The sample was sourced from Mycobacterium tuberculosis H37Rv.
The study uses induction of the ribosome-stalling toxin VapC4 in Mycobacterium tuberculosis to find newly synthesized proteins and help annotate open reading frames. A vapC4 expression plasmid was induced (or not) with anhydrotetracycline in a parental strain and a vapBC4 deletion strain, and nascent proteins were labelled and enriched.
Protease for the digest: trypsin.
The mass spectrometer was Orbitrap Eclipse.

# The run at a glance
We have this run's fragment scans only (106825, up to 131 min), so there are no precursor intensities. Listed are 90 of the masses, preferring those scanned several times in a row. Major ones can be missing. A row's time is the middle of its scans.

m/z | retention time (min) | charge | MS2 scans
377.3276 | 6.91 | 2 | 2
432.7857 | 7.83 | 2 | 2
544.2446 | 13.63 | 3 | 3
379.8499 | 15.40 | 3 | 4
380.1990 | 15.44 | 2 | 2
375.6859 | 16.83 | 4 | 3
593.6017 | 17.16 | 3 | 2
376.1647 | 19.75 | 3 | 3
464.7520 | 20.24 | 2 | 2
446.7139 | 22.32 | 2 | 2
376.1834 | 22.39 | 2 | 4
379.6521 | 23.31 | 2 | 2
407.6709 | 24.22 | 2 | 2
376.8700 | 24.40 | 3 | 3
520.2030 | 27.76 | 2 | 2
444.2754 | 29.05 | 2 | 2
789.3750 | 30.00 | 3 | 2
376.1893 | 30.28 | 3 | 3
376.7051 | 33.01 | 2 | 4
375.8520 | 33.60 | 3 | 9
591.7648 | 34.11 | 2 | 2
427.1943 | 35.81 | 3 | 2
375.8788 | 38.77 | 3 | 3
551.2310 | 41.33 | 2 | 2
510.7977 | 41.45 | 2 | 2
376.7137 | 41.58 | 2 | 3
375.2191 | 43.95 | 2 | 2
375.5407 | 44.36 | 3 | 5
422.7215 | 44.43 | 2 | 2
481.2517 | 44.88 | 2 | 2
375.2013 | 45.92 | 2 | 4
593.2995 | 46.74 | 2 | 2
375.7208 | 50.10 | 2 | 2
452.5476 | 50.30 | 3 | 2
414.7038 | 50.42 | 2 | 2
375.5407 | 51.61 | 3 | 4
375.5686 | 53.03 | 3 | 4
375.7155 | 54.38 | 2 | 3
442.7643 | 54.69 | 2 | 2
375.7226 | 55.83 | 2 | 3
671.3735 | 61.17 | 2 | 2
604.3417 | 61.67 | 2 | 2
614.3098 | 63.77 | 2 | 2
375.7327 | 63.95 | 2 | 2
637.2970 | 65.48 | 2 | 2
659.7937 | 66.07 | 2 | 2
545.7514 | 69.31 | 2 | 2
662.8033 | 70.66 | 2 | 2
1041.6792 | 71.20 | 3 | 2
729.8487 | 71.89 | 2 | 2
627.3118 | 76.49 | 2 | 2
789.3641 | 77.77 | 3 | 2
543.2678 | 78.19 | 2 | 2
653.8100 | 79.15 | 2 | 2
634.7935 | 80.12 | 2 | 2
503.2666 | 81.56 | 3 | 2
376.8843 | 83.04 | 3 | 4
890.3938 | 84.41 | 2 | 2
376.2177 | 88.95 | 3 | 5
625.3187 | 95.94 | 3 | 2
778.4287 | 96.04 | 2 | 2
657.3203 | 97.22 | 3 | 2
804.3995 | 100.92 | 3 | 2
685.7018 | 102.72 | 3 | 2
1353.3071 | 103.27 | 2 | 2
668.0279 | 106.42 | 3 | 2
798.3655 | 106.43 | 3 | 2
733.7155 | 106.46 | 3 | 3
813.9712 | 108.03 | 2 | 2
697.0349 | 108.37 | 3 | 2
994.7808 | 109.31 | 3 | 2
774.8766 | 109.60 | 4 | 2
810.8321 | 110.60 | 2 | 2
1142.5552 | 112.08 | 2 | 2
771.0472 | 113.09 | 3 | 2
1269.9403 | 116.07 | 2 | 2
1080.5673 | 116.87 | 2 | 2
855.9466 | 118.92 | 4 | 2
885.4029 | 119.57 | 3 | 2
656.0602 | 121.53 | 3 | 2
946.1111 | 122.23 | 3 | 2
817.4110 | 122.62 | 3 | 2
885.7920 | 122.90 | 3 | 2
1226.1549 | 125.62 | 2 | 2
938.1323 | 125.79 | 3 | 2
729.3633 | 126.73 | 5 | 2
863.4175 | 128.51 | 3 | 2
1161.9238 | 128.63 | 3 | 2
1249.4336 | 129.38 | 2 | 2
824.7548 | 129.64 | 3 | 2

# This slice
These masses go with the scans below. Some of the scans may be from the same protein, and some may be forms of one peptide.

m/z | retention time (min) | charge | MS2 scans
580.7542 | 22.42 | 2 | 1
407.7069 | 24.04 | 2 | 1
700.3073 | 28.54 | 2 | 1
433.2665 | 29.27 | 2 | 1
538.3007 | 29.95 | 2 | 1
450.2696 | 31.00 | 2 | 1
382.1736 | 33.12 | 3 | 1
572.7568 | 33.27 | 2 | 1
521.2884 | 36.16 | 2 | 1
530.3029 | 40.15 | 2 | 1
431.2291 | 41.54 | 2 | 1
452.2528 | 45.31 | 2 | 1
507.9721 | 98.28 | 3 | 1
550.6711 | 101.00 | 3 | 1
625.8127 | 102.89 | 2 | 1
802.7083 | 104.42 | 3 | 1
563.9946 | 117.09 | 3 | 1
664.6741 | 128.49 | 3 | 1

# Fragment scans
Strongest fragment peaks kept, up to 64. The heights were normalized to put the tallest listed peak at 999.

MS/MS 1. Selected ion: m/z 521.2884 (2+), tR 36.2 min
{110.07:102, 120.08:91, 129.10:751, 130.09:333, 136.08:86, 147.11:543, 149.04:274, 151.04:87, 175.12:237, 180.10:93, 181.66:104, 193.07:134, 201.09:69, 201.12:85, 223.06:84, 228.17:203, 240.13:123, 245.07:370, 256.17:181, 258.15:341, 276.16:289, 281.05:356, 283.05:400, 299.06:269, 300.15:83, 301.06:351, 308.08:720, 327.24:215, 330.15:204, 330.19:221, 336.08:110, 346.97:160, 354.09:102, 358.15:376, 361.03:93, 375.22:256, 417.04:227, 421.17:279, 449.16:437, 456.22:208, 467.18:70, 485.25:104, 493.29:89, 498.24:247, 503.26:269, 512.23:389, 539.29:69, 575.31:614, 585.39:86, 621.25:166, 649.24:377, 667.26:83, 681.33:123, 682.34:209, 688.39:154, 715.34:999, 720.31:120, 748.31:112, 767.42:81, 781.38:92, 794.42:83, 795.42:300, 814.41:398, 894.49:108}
Peptide candidates:
- VKVPDNVDR: fairly high
Marked peaks: 175.12 y1; 503.26 y4; 715.34 y6; 814.41 y7; 228.17 b2; 327.24 b3

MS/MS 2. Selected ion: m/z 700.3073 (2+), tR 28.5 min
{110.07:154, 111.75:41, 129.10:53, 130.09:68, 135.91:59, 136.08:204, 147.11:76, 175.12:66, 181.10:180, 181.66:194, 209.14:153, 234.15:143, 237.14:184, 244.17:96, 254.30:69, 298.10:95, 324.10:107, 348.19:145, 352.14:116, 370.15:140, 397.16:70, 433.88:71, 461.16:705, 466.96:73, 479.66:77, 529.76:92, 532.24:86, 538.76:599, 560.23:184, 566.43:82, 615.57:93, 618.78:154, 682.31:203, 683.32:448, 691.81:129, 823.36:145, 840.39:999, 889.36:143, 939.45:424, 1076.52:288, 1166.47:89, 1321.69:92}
Peptide candidates:
- YC(cam)HVGTGNYNSK: high
Marked peaks: 147.11 y1; 234.15 y2; 348.19 y3; 682.31 y6; 840.39 y8; 939.45 y9; 1076.52 y10; 538.76 y10^2+; 618.78 y11^2+; 324.10 b2; 461.16 b3; 560.23 b4; 889.36 b8; 1166.47 b10; 129.10 y1-18; 130.09 y1-17; 823.36 y8-17; 529.76 y10-18^2+; 532.24 a4; 209.14 internal HV-28; 237.14 internal HV; 298.10 internal C(cam)H; 397.16 internal C(cam)HV; 110.07 imm(H); 136.08 imm(Y)

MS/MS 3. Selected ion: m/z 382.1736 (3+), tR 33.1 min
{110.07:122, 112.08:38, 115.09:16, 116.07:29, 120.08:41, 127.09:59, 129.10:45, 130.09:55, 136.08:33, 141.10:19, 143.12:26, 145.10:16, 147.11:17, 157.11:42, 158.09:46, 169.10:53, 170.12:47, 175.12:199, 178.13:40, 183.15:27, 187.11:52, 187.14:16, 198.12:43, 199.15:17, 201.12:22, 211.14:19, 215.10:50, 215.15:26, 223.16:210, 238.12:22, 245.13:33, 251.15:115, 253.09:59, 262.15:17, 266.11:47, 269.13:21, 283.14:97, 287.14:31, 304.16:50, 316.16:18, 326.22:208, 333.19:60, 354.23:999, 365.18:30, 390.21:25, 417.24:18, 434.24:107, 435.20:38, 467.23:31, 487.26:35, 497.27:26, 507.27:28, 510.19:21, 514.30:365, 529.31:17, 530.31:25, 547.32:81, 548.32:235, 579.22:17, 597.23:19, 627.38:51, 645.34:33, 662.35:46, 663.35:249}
Peptide candidates:
- DHQESLMER: fairly high
Marked peaks: 175.12 y1; 304.16 y2; 253.09 b2; 510.19 b4; 597.23 b5; 157.11 y1-18; 158.09 y1-17; 287.14 y2-17; 579.22 b5-18; 110.07 imm(H)

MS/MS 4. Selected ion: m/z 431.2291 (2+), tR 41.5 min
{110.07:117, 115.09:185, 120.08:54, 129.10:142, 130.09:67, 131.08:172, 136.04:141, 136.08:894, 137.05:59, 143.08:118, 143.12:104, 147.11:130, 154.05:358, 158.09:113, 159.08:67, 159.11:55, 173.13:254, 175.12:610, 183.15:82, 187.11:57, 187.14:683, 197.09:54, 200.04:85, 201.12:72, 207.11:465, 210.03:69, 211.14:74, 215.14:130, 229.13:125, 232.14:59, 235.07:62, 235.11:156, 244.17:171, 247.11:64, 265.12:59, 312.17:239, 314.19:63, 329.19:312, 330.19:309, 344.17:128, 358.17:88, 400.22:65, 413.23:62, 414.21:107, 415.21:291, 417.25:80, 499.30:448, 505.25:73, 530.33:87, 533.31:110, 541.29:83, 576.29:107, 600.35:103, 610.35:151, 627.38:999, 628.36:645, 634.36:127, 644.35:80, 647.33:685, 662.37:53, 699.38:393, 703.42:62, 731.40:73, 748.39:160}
Peptide candidates:
- SM(ox)PLLER: fairly high
Marked peaks: 175.12 y1; 417.25 y3; 530.33 y4; 627.38 y5; 314.19 y5^2+; 235.07 b2; 158.09 y1-17; 400.22 y3-17

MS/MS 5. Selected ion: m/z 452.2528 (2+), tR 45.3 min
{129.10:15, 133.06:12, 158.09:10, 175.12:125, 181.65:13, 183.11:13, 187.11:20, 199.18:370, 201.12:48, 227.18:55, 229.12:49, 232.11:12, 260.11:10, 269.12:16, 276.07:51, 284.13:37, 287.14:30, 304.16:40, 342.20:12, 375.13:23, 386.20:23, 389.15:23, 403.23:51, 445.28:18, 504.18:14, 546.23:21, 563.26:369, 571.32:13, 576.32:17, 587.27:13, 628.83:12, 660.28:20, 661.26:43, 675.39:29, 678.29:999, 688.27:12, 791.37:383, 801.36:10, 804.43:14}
Peptide candidates:
- VEVMAQVK: fairly high
Marked peaks: 445.28 y4; 576.32 y5; 675.39 y6; 804.43 y7; 229.12 b2; 129.10 y1-18; 201.12 a2
Likely interfering peptide: LLDC(cam)VER, 2+, precursor 452.73. Ions: 175.12 y1; 227.18 b2; 304.16 y2; 342.20 b3; 403.23 y3; 563.26 y4; 678.29 y5; 791.37 y6

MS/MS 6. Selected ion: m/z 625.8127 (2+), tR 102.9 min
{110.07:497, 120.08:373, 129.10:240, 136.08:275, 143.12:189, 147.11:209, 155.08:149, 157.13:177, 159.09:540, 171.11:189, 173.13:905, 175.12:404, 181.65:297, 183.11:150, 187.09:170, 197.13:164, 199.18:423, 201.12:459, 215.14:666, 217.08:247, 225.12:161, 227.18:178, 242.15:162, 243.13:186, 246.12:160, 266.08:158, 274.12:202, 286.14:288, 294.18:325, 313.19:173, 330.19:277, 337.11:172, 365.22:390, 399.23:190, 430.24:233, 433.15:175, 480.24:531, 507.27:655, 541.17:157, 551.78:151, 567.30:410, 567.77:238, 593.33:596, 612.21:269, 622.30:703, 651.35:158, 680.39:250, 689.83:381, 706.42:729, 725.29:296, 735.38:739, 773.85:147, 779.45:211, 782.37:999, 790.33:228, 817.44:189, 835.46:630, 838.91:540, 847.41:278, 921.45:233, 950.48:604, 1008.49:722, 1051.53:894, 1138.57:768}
Peptide candidates:
- ELSWLDFNAR: high
Marked peaks: 175.12 y1; 507.27 y4; 622.30 y5; 735.38 y6; 921.45 y7; 1008.49 y8; 243.13 b2; 225.12 b2-18; 215.14 a2; 120.08 imm(F); 159.09 imm(W)
Likely interfering peptide: LSTDELLDAFK, 2+, precursor 626.33. Ions: 147.11 y1; 201.12 b2; 294.18 y2; 365.22 y3; 480.24 y4; 593.33 y5; 706.42 y6; 835.46 y7; 950.48 y8; 1051.53 y9; 1138.57 y10

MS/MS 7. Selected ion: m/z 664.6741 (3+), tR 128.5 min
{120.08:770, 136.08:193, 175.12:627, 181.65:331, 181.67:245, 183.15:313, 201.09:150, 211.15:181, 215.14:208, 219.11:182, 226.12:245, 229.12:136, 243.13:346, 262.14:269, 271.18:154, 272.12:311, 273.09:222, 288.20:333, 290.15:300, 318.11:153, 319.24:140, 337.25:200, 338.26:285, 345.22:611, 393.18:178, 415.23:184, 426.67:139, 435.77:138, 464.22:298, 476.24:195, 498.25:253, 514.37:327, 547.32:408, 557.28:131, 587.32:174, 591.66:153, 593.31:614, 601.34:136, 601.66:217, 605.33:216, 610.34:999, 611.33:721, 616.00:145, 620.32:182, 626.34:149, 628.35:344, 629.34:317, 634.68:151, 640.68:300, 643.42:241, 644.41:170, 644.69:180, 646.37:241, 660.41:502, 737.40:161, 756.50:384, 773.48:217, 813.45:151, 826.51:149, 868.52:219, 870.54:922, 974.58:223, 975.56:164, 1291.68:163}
Peptide candidates:
- LEIADDMTESMLELLLR: fairly high
Marked peaks: 175.12 y1; 288.20 y2; 514.37 y4; 643.42 y5; 756.50 y6; 974.58 y8; 243.13 b2; 271.18 y2-17; 215.14 a2

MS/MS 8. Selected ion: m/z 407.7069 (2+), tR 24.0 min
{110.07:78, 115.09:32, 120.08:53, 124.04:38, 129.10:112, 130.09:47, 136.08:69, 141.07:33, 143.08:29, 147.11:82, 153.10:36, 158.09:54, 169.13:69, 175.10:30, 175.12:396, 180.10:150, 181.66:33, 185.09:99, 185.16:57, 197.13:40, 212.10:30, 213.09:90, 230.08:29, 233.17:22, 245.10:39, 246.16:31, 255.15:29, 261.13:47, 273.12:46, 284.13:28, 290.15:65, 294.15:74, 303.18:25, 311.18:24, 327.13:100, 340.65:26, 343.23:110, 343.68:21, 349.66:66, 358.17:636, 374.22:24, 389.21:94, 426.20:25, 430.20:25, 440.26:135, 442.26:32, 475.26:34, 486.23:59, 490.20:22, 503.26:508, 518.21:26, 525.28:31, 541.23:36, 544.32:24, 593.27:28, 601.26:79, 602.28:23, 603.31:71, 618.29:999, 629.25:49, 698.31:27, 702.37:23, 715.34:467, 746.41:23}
Compared with scan 1, this peptide measures about 227.16 Da lighter. Recurring here: that scan's y1, y4 and y6.
Peptide candidates:
- VPDNVDR: high
Marked peaks: 175.12 y1; 290.15 y2; 389.21 y3; 503.26 y4; 618.29 y5; 715.34 y6; 358.17 y6^2+; 197.13 b2; 426.20 b4; 158.09 y1-17; 273.12 y2-17; 486.23 y4-17; 601.26 y5-17; 698.31 y6-17; 349.66 y6-17^2+; 294.15 b3-18; 169.13 a2; 185.09 internal PD-28; 213.09 internal PD; 230.08 internal DN; 327.13 internal PDN; 541.23 internal PDNVD

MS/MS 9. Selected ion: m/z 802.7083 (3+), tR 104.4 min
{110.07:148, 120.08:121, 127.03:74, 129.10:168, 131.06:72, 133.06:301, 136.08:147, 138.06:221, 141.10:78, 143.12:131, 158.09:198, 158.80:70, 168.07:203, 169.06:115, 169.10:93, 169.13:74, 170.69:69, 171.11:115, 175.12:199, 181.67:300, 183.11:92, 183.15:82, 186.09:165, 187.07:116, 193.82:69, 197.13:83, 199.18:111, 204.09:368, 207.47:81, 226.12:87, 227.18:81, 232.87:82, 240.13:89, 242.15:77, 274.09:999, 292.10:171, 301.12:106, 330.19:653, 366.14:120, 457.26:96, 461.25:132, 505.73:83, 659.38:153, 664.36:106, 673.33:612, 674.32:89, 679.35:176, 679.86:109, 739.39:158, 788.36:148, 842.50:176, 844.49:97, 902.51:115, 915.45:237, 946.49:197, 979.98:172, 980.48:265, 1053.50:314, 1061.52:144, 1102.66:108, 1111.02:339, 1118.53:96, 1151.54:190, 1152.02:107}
Peptide candidates:
- NADFEVEEDRDEDLLQALER: fairly high
Marked peaks: 175.12 y1; 842.50 y7; 679.35 y11^2+; 915.45 y15^2+; 979.98 y16^2+; 1053.50 y17^2+; 1111.02 y18^2+; 186.09 b2; 301.12 b3; 169.06 b2-17; 158.09 a2; 120.08 imm(F); 980.48 y16^2+ isotope

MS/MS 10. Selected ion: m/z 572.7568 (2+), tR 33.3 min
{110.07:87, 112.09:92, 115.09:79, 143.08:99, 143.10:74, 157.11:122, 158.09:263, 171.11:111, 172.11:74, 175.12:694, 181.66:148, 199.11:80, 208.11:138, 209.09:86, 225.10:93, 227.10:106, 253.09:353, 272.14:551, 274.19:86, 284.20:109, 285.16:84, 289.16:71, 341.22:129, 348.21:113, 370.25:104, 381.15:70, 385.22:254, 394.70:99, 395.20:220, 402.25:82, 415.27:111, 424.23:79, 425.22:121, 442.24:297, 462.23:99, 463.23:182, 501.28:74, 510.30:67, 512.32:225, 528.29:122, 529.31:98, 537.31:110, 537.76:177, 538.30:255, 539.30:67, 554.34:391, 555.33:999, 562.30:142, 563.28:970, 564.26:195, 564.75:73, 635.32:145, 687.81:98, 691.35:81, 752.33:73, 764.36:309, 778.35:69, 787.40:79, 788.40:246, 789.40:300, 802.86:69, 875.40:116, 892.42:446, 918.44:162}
Peptide candidates:
- DHQESLMER: high
Marked peaks: 175.12 y1; 635.32 y5; 764.36 y6; 892.42 y7; 253.09 b2; 381.15 b3; 157.11 y1-18; 158.09 y1-17; 875.40 y7-17; 225.10 a2; 110.07 imm(H); 112.09 imm(R-17)

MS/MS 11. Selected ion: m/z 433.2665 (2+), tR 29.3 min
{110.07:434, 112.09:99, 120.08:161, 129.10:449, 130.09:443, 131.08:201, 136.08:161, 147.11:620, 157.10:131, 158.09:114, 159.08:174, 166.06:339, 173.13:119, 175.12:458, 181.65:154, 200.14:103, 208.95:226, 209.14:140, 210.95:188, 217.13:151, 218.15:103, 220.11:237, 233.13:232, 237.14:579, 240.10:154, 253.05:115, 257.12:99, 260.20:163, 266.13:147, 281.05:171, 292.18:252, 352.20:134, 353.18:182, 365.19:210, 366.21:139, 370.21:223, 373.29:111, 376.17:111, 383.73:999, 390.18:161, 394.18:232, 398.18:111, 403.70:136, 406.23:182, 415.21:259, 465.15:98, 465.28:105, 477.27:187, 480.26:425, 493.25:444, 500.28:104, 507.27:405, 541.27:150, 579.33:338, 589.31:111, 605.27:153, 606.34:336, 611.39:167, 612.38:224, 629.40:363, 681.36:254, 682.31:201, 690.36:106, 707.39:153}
Peptide candidates:
- VHQQLIK: high
Marked peaks: 147.11 y1; 260.20 y2; 373.29 y3; 629.40 y5; 383.73 y6^2+; 237.14 b2; 365.19 b3; 493.25 b4; 606.34 b5; 129.10 y1-18; 130.09 y1-17; 612.38 y5-17; 589.31 b5-17; 209.14 a2; 370.21 internal QQL; 394.18 internal HQQ; 507.27 internal HQQL; 110.07 imm(H)

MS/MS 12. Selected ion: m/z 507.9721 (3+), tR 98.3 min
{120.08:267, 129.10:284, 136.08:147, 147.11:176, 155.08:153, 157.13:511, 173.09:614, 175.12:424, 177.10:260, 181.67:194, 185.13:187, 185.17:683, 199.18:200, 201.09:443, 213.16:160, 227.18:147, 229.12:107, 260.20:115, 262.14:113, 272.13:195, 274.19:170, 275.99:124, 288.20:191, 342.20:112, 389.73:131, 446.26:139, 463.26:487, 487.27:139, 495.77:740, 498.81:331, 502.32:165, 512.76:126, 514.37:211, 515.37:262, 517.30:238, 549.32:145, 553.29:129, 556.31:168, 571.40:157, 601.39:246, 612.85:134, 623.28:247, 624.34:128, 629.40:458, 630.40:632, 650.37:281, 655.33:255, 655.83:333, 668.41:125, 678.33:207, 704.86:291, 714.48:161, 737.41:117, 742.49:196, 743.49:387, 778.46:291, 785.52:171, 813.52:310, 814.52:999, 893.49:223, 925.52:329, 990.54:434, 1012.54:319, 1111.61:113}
Peptide candidates:
- ALILVSPEDRPALK: fairly high
Marked peaks: 147.11 y1; 260.20 y2; 925.52 y8; 463.26 y8^2+; 1012.54 y9; 1111.61 y10; 556.31 y10^2+; 612.85 y11^2+; 185.13 b2; 129.10 y1-18; 157.13 a2
Likely interfering peptide: AEALDLILR, 2+, precursor 507.30. Ions: 175.12 y1; 201.09 b2; 272.13 b3; 288.20 y2; 514.37 y4; 629.40 y5; 742.49 y6; 813.52 y7

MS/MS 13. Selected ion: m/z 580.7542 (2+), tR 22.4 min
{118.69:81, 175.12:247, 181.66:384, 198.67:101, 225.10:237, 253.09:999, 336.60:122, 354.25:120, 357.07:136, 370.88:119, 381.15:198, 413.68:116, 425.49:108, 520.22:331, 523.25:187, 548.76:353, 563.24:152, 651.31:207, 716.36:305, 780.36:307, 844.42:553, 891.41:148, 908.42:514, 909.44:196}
Against scan 10, the neutral mass is about 15.99 Da heavier. Shared peaks include that scan's b2, b3 and y1. Moved by the same mass: scan 10's y5 to 651.31, y6 to 780.36, y7 to 908.42.
Peptide candidates:
- DHQESLM(ox)ER: high
Marked peaks: 175.12 y1; 651.31 y5; 780.36 y6; 908.42 y7; 253.09 b2; 381.15 b3; 716.36 y6-64; 844.42 y7-64; 225.10 a2; 548.76 p-64^2+

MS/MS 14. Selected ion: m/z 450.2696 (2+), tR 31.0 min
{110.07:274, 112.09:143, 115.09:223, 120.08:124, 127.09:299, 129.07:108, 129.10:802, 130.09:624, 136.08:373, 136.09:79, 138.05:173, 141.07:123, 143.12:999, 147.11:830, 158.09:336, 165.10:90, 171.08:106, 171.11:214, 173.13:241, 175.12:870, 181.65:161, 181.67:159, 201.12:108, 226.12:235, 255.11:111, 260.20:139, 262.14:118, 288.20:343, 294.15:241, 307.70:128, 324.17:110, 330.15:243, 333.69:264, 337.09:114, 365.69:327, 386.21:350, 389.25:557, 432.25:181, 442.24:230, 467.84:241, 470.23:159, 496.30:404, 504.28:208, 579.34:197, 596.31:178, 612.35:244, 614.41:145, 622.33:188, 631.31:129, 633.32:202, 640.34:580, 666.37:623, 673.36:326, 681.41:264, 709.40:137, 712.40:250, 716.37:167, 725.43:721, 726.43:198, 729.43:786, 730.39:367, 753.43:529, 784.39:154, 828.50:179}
Peptide candidates:
- AVDRPTLK: high
Marked peaks: 147.11 y1; 260.20 y2; 307.70 y5^2+; 729.43 y6; 828.50 y7; 171.11 b2; 442.24 b4; 640.34 b6; 753.43 b7; 129.10 y1-18; 130.09 y1-17; 712.40 y6-17; 622.33 b6-18; 143.12 a2; 612.35 a6; 725.43 a7; 112.09 imm(R-17)

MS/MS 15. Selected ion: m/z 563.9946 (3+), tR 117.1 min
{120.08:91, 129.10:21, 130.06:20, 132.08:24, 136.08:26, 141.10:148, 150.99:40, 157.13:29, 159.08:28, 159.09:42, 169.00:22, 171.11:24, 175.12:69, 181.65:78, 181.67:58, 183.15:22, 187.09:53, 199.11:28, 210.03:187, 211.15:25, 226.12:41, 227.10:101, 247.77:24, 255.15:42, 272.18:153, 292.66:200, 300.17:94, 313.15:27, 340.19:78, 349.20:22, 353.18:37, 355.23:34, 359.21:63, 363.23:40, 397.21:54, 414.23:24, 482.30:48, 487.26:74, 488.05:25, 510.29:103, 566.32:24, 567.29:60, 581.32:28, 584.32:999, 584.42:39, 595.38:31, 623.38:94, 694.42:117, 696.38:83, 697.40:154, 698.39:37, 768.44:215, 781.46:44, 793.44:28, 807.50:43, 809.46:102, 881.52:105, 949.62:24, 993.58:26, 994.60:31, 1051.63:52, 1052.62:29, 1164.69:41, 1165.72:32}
Peptide candidates:
- LWPELGLLALPQSPR: high
Marked peaks: 175.12 y1; 272.18 y2; 359.21 y3; 487.26 y4; 584.32 y5; 292.66 y5^2+; 697.40 y6; 349.20 y6^2+; 768.44 y7; 881.52 y8; 994.60 y9; 1051.63 y10; 1164.69 y11; 300.17 b2; 696.38 b6; 809.46 b7; 993.58 b9; 255.15 y2-17; 566.32 y5-18; 567.29 y5-17; 781.46 a7; 171.11 internal LG; 183.15 internal LP-28; 199.11 internal PE-28; 211.15 internal LP; 226.12 internal PQ; 227.10 internal PE; 313.15 internal PQS; 340.19 internal PEL; 355.23 internal GLLA; 397.21 internal PELG; 510.29 internal PELGL; 623.38 internal PELGLL; 159.09 imm(W)

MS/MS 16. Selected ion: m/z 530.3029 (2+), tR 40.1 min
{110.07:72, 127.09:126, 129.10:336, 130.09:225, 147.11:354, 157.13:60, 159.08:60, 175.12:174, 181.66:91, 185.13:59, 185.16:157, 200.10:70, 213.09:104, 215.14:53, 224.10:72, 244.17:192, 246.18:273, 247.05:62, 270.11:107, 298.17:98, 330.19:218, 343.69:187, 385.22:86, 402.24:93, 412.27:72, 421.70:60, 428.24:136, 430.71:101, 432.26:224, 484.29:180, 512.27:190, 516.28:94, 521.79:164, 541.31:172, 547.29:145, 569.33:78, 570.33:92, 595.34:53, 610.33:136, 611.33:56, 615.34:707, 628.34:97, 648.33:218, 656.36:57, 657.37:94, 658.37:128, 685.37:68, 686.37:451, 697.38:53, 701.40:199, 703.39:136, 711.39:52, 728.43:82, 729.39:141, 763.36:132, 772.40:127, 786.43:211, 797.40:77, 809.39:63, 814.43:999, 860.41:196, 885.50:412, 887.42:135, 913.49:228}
Peptide candidates:
- RVEVMAQVK: high
Marked peaks: 147.11 y1; 246.18 y2; 385.22 b3; 484.29 b4; 686.37 b6; 343.69 b6^2+; 814.43 b7; 913.49 b8; 129.10 y1-18; 130.09 y1-17; 797.40 b7-17; 658.37 a6; 786.43 a7; 885.50 a8; 521.79 p-17^2+; 200.10 internal AQ

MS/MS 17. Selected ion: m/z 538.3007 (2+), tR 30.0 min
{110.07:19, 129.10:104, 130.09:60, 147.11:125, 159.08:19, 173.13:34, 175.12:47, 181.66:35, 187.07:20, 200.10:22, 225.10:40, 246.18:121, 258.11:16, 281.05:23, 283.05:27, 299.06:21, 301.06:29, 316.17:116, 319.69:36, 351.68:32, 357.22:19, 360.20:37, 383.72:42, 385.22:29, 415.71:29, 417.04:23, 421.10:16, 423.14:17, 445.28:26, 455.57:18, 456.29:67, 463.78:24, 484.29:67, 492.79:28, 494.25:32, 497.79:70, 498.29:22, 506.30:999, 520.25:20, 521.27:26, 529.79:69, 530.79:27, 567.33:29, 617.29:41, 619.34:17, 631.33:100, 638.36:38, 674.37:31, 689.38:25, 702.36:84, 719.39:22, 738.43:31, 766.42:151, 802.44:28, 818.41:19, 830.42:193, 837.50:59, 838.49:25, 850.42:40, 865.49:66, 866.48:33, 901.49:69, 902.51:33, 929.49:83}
Compared with scan 16, this peptide measures about 16.00 Da heavier. Recurring here: scan 16's b3, b4, y1 and y2. Shifted by that mass, divided by the ion's charge: that scan's b6 to 702.36, b6^2+ to 351.68, b7 to 830.42, b8 to 929.49.
Peptide candidates:
- RVEVM(ox)AQVK: high
Marked peaks: 147.11 y1; 246.18 y2; 445.28 y4; 385.22 b3; 484.29 b4; 631.33 b5; 316.17 b5^2+; 702.36 b6; 351.68 b6^2+; 830.42 b7; 415.71 b7^2+; 929.49 b8; 129.10 y1-18; 130.09 y1-17; 567.33 b5-64; 638.36 b6-64; 766.42 b7-64; 865.49 b8-64; 456.29 a4; 674.37 a6; 901.49 a8; 506.30 p-64^2+; 529.79 p-17^2+

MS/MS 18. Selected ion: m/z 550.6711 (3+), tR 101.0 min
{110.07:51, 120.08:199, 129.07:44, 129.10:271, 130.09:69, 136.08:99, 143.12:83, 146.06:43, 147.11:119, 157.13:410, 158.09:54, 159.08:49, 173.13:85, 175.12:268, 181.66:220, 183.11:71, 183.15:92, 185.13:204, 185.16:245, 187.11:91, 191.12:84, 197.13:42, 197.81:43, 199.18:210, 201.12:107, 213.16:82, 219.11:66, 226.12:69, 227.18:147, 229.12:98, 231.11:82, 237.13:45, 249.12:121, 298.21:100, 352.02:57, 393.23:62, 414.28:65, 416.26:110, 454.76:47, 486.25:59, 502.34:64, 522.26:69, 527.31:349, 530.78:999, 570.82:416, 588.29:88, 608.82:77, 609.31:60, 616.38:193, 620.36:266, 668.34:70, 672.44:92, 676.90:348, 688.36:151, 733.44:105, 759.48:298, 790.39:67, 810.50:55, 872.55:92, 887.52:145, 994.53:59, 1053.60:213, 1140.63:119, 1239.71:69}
Relative to scan 12, this peptide measures about 128.10 Da heavier. The peaks in common include that scan's b2 and y1. Shifted by that mass, divided by the ion's charge: that scan's y8 to 1053.60 (y9 here), y8^2+ to 527.31 (y9^2+ here), y9 to 1140.63 (y10 here), y10 to 1239.71 (y11 here), y10^2+ to 620.36 (y11^2+ here).
Peptide candidates:
- ALILVSPEDRPALKK: fairly high
Marked peaks: 147.11 y1; 1053.60 y9; 527.31 y9^2+; 1140.63 y10; 570.82 y10^2+; 1239.71 y11; 620.36 y11^2+; 676.90 y12^2+; 733.44 y13^2+; 185.13 b2; 298.21 b3; 129.10 y1-18; 130.09 y1-17; 157.13 a2

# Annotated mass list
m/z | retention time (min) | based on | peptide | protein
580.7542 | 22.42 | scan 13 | DHQESLM(ox)ER | ppk
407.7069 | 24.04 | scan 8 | VPDNVDR | ppk
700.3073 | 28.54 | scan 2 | YC(cam)HVGTGNYNSK | ppk
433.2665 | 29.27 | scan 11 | VHQQLIK | rpsI
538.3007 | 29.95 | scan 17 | RVEVM(ox)AQVK | ppk
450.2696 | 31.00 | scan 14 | AVDRPTLK | ppk
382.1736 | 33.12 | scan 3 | DHQESLMER | ppk
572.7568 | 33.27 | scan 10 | DHQESLMER | ppk
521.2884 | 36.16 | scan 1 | VKVPDNVDR | ppk
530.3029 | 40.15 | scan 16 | RVEVMAQVK | ppk
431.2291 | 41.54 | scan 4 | SM(ox)PLLER | ppk
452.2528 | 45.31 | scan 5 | VEVMAQVK | ppk
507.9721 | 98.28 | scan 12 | ALILVSPEDRPALK | rpsI
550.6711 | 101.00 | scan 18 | ALILVSPEDRPALKK | rpsI
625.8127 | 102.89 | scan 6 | ELSWLDFNAR | ppk
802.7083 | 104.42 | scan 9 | NADFEVEEDRDEDLLQALER | ppk
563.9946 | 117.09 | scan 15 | LWPELGLLALPQSPR | trmB
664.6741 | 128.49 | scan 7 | LEIADDMTESMLELLLR | ppk

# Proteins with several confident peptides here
- Scans 1, 2, 3, 4, 5, 6, 7, 8, 9, 10, 13, 14, 16 and 17: 11 peptides of Polyphosphate kinase (ppk, P9WHV9). These scans cover residues 57-66, 75-81, 222-230, 285-304, 317-333, 359-366, 508-519, 679-687 and 730-738 of its 742 residues.
- Scans 11, 12 and 18: 3 peptides of Small ribosomal subunit protein uS9 (rpsI, P9WH25). These scans cover residues 64-70 and 107-121 of its 151 residues.